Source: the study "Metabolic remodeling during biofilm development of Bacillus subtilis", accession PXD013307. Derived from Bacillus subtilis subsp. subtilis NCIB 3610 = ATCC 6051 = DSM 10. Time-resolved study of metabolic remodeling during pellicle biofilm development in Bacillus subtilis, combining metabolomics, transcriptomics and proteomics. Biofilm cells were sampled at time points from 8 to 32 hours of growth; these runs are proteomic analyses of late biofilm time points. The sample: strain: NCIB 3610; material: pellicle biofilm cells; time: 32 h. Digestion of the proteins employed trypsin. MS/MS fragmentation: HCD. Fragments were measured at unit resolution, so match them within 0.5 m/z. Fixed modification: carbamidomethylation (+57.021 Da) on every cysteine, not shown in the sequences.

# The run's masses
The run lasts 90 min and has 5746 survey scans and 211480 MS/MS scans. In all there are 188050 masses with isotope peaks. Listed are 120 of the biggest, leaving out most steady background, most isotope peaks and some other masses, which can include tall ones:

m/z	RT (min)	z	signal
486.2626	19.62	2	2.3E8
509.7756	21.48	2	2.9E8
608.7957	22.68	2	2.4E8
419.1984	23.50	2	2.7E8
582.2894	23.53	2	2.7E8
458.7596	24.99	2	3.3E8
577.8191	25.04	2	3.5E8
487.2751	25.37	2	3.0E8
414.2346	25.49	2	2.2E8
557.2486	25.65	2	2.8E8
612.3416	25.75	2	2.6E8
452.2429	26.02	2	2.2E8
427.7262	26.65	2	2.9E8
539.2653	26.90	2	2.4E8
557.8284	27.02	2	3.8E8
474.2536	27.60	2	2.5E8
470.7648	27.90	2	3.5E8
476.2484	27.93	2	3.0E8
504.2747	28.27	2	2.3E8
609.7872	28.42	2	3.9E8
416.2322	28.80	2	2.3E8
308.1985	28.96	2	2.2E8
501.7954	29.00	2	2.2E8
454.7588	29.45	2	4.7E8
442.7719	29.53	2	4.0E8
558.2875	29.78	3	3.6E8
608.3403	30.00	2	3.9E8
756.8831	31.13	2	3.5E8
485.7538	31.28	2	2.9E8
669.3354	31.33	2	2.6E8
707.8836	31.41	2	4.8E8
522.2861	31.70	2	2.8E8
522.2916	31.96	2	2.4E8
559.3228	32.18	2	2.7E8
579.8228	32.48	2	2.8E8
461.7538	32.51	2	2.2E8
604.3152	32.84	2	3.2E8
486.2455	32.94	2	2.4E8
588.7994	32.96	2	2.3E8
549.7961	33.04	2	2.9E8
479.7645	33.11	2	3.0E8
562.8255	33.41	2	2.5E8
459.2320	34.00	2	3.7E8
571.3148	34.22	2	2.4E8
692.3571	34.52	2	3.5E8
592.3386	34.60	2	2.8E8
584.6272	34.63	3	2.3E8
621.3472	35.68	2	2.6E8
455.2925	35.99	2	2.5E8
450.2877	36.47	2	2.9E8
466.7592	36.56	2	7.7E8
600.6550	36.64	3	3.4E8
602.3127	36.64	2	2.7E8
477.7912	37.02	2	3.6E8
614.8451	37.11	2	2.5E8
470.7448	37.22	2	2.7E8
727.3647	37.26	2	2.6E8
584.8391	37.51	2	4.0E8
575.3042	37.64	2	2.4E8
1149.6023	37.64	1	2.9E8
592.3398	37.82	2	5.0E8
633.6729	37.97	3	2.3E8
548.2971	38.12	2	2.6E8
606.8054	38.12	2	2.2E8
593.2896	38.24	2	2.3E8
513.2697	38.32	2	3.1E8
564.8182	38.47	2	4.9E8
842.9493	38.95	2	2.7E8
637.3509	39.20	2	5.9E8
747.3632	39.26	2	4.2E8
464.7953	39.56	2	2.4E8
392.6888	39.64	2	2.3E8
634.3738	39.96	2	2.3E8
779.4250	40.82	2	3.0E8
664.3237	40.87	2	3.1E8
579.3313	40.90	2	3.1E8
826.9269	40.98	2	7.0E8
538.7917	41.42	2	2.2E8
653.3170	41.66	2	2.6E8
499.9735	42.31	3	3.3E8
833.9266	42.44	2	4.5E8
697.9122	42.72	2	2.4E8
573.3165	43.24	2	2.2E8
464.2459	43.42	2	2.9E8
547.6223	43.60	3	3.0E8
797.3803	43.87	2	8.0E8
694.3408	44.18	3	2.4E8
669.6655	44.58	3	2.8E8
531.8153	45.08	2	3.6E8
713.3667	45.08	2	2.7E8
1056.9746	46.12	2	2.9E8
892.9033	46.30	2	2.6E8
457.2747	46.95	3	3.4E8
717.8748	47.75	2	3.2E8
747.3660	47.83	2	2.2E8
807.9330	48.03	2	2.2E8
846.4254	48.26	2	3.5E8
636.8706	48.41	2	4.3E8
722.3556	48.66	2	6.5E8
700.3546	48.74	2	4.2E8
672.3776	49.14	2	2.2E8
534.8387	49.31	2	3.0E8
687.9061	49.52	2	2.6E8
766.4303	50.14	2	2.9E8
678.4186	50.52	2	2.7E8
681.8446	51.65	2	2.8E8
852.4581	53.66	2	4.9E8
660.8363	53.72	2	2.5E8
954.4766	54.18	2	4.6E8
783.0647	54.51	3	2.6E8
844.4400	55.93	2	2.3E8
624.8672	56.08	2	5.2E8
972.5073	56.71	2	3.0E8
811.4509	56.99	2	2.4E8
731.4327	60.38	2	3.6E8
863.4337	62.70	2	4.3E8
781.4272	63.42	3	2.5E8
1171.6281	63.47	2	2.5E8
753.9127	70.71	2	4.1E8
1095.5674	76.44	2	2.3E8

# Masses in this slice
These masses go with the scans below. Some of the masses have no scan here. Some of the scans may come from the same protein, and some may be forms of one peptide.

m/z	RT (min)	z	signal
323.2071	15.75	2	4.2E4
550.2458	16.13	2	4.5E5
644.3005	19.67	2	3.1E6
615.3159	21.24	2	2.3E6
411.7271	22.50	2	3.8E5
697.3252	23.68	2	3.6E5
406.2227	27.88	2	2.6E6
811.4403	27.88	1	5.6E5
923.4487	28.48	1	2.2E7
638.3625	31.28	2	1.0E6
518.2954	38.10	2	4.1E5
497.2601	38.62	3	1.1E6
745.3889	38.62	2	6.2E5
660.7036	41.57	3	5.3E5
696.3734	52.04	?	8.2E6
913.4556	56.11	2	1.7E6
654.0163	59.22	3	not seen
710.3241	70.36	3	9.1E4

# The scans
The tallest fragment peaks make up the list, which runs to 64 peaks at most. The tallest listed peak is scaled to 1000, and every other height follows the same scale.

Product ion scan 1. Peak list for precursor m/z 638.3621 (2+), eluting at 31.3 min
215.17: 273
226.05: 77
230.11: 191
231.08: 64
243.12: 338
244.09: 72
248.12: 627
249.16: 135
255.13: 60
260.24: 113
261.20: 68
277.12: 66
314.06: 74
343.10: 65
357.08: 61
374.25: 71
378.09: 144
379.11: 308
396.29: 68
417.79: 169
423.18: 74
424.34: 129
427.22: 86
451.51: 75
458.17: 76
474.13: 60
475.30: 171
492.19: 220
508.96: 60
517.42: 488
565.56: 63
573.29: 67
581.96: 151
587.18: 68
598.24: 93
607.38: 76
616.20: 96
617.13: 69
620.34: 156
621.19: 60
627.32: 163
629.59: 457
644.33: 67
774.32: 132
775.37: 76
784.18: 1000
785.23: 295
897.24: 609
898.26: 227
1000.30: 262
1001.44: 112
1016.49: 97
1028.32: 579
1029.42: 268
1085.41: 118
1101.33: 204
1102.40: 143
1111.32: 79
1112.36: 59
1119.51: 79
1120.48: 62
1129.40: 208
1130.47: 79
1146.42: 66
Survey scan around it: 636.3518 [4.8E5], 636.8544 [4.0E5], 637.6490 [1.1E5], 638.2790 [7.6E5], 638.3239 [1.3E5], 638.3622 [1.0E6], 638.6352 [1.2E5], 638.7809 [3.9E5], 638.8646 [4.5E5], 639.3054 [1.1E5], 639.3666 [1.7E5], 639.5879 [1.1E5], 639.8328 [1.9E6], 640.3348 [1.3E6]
Peptide candidates:
1. ELNIKGFGRNK 70%
Source protein: Phage antirepressor KilAC domain-containing protein (J5227_23230, A0A8I1WLJ8), if the peptide is right
Peak labels: 474.13 (y4), 517.42 (y9²⁺), 243.12 (b2), 357.08 (b3), 598.24 (b5), 1016.49 (y9-NH3), 215.17 (a2), 629.59 (precursor-H2O²⁺)

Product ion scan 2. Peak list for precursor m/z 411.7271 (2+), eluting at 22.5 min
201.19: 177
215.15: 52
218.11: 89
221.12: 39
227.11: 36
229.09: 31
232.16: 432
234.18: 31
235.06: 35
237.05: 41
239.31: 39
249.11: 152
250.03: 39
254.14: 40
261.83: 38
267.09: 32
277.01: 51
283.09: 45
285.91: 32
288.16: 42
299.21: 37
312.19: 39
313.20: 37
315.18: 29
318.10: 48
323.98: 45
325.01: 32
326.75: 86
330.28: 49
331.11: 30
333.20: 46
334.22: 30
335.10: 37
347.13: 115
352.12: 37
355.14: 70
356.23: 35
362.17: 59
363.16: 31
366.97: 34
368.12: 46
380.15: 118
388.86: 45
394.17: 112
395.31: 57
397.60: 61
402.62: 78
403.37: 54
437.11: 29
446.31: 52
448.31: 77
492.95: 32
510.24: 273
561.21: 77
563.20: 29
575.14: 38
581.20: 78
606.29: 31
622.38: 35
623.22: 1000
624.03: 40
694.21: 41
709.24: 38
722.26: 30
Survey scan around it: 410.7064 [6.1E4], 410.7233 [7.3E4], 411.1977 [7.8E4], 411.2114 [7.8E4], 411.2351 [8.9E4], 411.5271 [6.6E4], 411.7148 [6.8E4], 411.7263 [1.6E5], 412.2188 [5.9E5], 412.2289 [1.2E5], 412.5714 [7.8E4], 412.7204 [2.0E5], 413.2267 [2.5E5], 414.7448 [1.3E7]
Peptide candidates: not identified

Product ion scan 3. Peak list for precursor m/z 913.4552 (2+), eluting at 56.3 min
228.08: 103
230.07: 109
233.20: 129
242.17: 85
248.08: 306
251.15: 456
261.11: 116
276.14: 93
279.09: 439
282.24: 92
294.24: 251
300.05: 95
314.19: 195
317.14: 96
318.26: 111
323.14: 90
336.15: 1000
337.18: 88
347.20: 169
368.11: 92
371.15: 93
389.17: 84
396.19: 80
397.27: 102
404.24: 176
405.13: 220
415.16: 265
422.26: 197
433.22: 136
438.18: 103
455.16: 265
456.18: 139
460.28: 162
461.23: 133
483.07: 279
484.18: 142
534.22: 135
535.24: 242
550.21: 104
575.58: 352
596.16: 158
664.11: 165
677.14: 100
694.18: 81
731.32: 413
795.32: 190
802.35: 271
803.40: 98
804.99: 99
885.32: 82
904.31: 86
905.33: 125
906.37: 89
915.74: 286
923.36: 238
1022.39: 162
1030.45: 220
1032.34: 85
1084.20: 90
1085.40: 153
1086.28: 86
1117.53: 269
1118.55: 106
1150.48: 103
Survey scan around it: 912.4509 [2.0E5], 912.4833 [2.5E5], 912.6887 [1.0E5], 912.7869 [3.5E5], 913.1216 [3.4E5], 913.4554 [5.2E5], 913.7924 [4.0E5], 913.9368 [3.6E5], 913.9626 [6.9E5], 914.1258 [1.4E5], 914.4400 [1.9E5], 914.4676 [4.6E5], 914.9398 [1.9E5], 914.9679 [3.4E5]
Peptide candidates: unassigned

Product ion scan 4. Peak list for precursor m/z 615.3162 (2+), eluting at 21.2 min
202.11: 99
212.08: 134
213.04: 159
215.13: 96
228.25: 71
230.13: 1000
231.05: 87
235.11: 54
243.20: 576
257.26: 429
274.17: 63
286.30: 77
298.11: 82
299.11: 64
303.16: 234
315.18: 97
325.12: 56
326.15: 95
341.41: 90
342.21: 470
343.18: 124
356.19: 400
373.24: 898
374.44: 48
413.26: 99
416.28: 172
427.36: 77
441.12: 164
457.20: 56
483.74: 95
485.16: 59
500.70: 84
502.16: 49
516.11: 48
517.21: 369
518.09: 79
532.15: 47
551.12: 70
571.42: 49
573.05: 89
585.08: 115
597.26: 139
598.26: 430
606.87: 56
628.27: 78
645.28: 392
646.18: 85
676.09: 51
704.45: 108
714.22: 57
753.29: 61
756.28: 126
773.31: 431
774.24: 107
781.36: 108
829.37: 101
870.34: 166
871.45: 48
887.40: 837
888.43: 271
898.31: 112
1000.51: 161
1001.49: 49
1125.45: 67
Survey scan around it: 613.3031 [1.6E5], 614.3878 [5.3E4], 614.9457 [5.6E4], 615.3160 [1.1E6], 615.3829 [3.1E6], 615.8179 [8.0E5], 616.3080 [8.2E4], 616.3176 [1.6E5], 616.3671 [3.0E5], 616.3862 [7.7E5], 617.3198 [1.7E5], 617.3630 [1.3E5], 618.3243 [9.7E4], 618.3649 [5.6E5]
Peptide candidates:
1. DNINQQTLQR 99%
Source protein: Uncharacterized transporter YdgF (ydgF, P96704)
Peak labels: 303.16 (y2), 416.28 (y3), 517.21 (y4), 645.28 (y5), 773.31 (y6), 887.40 (y7), 1000.51 (y8), 500.70 (y8²⁺), 230.13 (b2), 457.20 (b4), 585.08 (b5), 628.27 (y5-NH3), 756.28 (y6-NH3), 870.34 (y7-NH3), 212.08 (b2-H2O), 213.04 (b2-NH3), 325.12 (b3-H2O), 326.15 (b3-NH3), 202.11 (a2), 315.18 (a3), 518.09 (y4+i), 646.18 (y5+i), 774.24 (y6+i), 871.45 (y7-NH3+i), 888.43 (y7+i), 1001.49 (y8+i)

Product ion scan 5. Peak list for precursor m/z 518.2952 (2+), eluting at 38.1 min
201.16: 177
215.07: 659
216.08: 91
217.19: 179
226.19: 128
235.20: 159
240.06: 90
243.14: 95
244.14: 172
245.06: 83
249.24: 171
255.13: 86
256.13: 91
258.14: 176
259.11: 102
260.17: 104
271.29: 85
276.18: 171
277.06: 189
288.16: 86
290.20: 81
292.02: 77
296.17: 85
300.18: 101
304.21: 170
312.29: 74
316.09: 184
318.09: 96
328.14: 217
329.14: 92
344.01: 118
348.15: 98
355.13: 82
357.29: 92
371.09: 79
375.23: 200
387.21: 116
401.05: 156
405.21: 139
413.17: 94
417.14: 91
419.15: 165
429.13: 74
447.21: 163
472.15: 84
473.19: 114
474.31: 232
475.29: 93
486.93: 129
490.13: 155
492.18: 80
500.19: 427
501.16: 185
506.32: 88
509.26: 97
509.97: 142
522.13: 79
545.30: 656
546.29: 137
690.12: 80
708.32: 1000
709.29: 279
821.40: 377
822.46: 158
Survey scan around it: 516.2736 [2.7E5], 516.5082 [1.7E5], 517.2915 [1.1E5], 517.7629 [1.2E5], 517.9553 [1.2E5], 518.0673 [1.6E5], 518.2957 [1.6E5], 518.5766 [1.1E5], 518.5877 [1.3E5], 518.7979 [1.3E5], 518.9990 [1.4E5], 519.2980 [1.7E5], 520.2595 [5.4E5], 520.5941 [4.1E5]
Peptide candidates:
1. DVIYAVVTR 99%
Source protein: UPF0750 membrane protein YqfU (yqfU, P54478)
Peak labels: 276.18 (y2), 375.23 (y3), 474.31 (y4), 545.30 (y5), 708.32 (y6), 821.40 (y7), 215.07 (b2), 328.14 (b3), 258.14 (y2-H2O), 473.19 (b4-H2O), 300.18 (a3), 509.26 (precursor-H2O²⁺), 475.29 (y4+i), 546.29 (y5+i), 709.29 (y6+i), 822.46 (y7+i)

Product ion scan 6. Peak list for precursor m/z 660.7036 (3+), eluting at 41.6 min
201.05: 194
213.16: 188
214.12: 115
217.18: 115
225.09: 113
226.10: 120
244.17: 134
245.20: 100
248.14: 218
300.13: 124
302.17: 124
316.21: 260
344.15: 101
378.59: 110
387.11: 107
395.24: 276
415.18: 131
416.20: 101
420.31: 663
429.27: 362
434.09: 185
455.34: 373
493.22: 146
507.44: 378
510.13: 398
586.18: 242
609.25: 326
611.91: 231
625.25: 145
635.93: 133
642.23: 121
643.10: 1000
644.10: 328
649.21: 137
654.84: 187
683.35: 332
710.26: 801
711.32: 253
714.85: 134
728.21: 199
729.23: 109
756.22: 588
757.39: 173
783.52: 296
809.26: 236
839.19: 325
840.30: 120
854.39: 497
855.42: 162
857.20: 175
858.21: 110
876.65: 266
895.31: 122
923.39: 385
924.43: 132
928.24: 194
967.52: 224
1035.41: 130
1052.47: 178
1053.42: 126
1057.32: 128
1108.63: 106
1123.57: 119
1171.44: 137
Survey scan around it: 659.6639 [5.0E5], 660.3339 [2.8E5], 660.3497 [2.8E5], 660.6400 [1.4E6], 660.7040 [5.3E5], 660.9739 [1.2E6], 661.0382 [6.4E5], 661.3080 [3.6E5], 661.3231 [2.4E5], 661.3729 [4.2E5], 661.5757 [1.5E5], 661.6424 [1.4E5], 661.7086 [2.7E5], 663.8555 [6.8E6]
Peptide candidates:
1. FPAVHGGPIHIGNPGAIGIR 99%
Source protein: Putative hydro-lyase YcsI (ycsI, P42966)
Peak labels: 586.18 (y6), 683.35 (y7), 854.39 (y9), 967.52 (y10), 714.85 (y15²⁺), 783.52 (y16²⁺), 611.91 (y19³⁺), 316.21 (b3), 415.18 (b4), 609.25 (b6), 507.44 (b10²⁺), 217.18 (a2), 654.84 (precursor-H2O³⁺), 855.42 (y9+i)

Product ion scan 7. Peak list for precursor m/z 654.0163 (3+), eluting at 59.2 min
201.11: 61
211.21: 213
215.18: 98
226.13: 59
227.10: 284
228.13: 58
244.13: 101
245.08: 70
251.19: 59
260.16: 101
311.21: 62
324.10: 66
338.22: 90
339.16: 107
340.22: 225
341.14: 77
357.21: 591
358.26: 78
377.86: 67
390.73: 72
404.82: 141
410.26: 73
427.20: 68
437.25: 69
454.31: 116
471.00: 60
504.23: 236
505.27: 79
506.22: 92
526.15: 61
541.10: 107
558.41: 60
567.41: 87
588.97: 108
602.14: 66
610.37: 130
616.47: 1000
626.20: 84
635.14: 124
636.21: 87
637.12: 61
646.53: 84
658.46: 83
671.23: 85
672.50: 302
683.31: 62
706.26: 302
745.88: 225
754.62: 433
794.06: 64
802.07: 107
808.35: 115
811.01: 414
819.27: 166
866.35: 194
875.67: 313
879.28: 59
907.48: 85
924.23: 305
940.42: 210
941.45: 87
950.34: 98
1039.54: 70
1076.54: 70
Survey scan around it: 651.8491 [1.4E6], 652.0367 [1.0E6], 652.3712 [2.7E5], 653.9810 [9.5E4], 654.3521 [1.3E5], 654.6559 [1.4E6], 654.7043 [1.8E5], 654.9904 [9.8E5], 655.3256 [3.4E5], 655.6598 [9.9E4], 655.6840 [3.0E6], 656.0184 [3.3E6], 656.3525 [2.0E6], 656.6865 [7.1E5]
Peptide candidates:
1. DEYGNLKTVNLKMGHLK 99%
Source protein: Toxin component (B4122_2489, A0AAP1E5L5)
Peak labels: 260.16 (y2), 454.31 (y4), 357.21 (y6²⁺), 940.42 (y8), 471.00 (y8²⁺), 1039.54 (y9), 635.14 (y11²⁺), 907.48 (b16²⁺), 227.10 (b2-H2O), 941.45 (y8+i)

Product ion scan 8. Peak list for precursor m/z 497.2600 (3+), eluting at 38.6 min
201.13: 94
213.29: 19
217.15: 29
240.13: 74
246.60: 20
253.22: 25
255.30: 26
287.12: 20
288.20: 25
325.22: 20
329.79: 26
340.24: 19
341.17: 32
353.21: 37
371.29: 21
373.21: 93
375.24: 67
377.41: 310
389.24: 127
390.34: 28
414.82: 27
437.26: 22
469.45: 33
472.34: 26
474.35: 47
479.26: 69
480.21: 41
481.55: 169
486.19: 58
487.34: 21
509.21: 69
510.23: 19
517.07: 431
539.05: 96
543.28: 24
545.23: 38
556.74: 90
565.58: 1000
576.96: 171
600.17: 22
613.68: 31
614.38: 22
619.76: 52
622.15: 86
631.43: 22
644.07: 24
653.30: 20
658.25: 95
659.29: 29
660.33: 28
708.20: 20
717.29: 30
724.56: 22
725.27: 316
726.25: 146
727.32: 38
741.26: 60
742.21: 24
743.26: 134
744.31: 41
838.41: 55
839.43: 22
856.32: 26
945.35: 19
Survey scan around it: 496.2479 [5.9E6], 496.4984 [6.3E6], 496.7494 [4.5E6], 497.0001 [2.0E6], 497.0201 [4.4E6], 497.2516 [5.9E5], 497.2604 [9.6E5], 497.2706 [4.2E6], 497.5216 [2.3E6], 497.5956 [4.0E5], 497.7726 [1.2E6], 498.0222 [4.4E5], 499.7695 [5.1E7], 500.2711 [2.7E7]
Peptide candidates:
1. DLGKPDFGDAVSIR 90%
Source protein: Putative hydro-lyase YcsI (ycsI, P42966)
Peak labels: 288.20 (y2), 375.24 (y3), 474.35 (y4), 545.23 (y5), 717.29 (y7), 539.05 (y10²⁺), 631.43 (y12²⁺), 945.35 (b9), 658.25 (b13²⁺), 201.13 (a2), 481.55 (y9-H2O²⁺ or y9-NH3²⁺)

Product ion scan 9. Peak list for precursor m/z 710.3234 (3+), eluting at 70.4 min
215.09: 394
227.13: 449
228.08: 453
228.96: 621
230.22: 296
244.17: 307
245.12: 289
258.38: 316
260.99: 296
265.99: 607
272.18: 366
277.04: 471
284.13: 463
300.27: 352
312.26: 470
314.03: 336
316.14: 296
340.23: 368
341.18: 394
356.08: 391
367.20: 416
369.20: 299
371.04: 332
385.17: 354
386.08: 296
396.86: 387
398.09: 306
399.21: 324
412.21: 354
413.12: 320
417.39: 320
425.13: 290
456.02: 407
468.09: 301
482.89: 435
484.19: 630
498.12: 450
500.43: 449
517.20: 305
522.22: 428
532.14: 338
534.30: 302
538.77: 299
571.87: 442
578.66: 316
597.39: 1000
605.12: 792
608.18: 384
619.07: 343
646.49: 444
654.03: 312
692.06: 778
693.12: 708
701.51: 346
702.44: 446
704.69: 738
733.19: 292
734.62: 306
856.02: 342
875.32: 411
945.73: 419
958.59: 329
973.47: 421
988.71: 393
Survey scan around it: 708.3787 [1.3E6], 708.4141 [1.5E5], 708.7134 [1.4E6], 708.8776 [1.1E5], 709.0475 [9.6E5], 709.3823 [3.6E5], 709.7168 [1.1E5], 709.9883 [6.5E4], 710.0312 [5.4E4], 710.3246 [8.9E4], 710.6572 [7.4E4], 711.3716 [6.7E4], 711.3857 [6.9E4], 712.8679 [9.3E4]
Peptide candidates: no peptide assigned

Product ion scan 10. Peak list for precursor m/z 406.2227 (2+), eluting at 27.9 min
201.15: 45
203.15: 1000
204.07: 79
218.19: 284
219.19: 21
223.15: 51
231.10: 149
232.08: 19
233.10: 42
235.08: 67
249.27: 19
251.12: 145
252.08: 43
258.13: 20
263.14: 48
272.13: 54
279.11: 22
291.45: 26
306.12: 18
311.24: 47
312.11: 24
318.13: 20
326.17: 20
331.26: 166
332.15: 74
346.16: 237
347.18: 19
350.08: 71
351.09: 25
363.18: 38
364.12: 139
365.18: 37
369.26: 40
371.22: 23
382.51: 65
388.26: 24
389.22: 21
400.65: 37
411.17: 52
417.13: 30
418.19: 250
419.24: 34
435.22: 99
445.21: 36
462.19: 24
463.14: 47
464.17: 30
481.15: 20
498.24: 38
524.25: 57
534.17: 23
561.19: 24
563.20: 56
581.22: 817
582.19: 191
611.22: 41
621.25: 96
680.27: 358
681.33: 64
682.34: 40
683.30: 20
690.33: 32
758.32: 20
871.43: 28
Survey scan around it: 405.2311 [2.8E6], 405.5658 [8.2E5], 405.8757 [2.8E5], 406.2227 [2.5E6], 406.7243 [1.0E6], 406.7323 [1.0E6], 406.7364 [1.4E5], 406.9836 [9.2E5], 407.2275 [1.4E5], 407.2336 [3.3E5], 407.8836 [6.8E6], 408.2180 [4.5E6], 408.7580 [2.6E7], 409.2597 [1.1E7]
Peptide candidates:
1. MVYSLAK 99%
Source protein: Uncharacterized transporter YdgF (ydgF, P96704) (or a close relative)
Peak labels: 218.19 (y2), 331.26 (y3), 418.19 (y4), 581.22 (y5), 680.27 (y6), 231.10 (b2), 481.15 (b4), 563.20 (y5-H2O), 463.14 (b4-H2O), 203.15 (a2), 419.24 (y4+i), 582.19 (y5+i), 681.33 (y6+i)

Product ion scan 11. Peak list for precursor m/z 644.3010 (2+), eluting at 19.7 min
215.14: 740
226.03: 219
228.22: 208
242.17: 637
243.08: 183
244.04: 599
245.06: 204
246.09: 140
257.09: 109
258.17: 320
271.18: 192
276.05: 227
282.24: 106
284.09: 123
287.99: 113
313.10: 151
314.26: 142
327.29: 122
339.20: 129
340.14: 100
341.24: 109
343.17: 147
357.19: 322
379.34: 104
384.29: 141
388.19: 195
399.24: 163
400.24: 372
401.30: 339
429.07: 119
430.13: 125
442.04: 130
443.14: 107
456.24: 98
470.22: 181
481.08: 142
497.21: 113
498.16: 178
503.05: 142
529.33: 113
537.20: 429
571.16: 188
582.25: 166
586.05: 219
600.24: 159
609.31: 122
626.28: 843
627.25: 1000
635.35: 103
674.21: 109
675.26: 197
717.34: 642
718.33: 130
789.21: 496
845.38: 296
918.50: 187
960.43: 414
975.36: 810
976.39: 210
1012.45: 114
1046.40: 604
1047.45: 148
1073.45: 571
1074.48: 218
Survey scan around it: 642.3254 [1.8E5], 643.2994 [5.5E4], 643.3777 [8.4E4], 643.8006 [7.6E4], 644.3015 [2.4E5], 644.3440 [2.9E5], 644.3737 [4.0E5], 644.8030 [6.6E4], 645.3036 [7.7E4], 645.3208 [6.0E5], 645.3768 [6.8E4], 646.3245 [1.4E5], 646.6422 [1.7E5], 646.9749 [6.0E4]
Peptide candidates: unknown

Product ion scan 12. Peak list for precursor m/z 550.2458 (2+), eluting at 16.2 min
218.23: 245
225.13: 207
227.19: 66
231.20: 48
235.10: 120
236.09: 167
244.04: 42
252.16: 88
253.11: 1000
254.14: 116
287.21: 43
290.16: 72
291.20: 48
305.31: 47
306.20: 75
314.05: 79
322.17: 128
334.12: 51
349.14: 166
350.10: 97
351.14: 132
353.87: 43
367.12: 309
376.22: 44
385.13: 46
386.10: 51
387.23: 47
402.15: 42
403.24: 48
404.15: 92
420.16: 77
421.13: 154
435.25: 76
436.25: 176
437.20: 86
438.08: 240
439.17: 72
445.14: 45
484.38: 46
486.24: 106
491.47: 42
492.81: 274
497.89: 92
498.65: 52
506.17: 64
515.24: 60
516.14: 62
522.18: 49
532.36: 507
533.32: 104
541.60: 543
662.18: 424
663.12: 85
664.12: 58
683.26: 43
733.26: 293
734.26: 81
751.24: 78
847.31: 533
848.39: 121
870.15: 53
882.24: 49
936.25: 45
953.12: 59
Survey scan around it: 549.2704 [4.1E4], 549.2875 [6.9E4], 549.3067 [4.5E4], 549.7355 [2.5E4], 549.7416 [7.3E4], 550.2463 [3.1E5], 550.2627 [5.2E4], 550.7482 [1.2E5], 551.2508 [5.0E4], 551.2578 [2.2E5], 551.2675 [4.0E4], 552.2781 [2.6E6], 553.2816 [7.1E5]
Peptide candidates:
1. DHNAPESMAK 99%
Source protein: Uncharacterized transporter YdgF (ydgF, P96704)
Peak labels: 218.23 (y2), 436.25 (y4), 662.18 (y6), 847.31 (y8), 492.81 (y9²⁺), 253.11 (b2), 367.12 (b3), 438.08 (b4), 751.24 (b7), 882.24 (b8), 235.10 (b2-H2O), 420.16 (b4-H2O), 421.13 (b4-NH3), 936.25 (b9-NH3), 225.13 (a2), 349.14 (y3 or b3-H2O), 733.26 (y7 or b7-H2O), 541.60 (precursor-H2O²⁺), 439.17 (b4+i), 663.12 (y6+i), 848.39 (y8+i)

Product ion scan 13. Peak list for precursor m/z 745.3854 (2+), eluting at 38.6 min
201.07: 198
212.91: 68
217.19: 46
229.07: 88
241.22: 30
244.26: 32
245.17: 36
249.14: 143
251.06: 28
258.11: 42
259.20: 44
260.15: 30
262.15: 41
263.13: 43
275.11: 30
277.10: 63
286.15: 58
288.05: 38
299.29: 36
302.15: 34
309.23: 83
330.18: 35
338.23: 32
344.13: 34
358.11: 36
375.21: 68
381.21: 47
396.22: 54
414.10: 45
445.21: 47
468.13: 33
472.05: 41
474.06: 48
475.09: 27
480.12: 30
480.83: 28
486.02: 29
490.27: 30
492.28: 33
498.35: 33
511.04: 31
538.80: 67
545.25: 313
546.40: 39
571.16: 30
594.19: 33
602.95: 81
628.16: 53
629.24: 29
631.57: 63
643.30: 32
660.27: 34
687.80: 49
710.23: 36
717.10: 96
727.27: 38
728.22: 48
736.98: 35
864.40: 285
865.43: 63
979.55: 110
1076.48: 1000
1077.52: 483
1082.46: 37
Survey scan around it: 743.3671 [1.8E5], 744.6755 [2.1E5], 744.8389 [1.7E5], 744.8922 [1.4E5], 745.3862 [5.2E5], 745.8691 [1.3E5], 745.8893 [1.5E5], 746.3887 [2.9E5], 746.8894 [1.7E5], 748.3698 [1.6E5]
Peptide candidates:
1. DLGKPDFGDAVSIR 99%
Source protein: Putative hydro-lyase YcsI (ycsI, P42966)
Peak labels: 375.21 (y3), 545.25 (y5), 660.27 (y6), 864.40 (y8), 979.55 (y9), 1076.48 (y10), 602.95 (y11²⁺), 687.80 (y13²⁺), 229.07 (b2), 286.15 (b3), 414.10 (b4), 643.30 (y6-NH3), 396.22 (b4-H2O), 201.07 (a2), 258.11 (a3), 546.40 (y5+i), 865.43 (y8+i), 1077.52 (y10+i)

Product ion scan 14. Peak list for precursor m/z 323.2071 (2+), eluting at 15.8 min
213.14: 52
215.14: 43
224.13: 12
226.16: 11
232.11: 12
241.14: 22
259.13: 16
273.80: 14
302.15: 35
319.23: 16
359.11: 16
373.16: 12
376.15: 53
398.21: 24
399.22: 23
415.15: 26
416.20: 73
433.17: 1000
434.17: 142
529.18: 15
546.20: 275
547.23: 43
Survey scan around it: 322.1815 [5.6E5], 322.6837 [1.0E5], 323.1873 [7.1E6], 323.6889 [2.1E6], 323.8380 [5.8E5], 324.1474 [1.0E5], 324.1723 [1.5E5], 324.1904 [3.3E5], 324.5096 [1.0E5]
Peptide candidates: no confident match

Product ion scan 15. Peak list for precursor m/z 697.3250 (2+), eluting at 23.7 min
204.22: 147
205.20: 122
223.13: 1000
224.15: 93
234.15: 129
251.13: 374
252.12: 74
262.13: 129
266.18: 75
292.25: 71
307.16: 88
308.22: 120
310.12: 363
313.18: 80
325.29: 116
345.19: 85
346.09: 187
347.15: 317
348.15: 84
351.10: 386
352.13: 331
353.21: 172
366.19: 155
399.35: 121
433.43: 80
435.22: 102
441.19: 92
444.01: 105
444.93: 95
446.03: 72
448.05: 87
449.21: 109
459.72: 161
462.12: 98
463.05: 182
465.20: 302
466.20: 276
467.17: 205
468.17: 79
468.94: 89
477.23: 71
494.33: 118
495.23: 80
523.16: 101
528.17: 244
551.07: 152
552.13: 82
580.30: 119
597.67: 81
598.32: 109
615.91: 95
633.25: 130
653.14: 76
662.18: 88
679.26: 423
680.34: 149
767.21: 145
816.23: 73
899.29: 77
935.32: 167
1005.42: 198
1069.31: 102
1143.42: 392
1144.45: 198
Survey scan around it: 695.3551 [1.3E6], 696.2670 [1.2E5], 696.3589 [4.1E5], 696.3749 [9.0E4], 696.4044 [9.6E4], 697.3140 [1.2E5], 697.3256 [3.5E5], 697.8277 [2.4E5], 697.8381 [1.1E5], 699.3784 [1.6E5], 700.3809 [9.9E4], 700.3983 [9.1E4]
Peptide candidates:
1. HIDEGTNVSMYK 99%
Source protein: Putative hydro-lyase YcsI (ycsI, P42966)
Peak labels: 310.12 (y2), 441.19 (y3), 528.17 (y4), 899.29 (y8), 1143.42 (y10), 251.13 (b2), 366.19 (b3), 653.14 (b6), 767.21 (b7), 292.25 (y2-H2O), 477.23 (b4-H2O), 935.32 (b9-H2O), 223.13 (a2), 1144.45 (y10+i)

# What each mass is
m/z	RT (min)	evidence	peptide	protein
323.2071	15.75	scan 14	unlabelled	-
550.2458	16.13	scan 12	DHNAPESMAK	ydgF
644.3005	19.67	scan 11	unlabelled	-
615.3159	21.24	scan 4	DNINQQTLQR	ydgF
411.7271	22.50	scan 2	unlabelled	-
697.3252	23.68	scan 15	HIDEGTNVSMYK	ycsI
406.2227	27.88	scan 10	MVYSLAK	ydgF (or a close relative)
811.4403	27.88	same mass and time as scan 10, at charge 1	MVYSLAK	ydgF (or a close relative)
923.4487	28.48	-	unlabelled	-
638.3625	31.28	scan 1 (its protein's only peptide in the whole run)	ELNIKGFGRNK (uncertain)	Phage antirepressor KilAC domain-containing protein (A0A8I1WLJ8), if the peptide is right (rests on one peptide)
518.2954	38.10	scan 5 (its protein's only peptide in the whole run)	DVIYAVVTR	yqfU (rests on one peptide)
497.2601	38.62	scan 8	DLGKPDFGDAVSIR	ycsI
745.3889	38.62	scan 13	DLGKPDFGDAVSIR	ycsI
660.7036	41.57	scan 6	FPAVHGGPIHIGNPGAIGIR	ycsI
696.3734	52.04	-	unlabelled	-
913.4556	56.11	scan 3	unlabelled	-
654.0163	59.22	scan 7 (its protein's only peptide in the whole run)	DEYGNLKTVNLKMGHLK	Toxin component (A0AAP1E5L5) (rests on one peptide)
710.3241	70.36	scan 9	unlabelled	-

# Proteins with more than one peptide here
- Scans 4, 10 and 12: 3 peptides of Uncharacterized transporter YdgF (ydgF, P96704). These scans cover residues 8-17 and 316-332 of its 458 residues. 1 of the peptides could also come from a close relative.
- Scans 6, 8, 13 and 15: 3 peptides of Putative hydro-lyase YcsI (ycsI, P42966). These scans cover residues 129-140 and 177-210 of its 257 residues.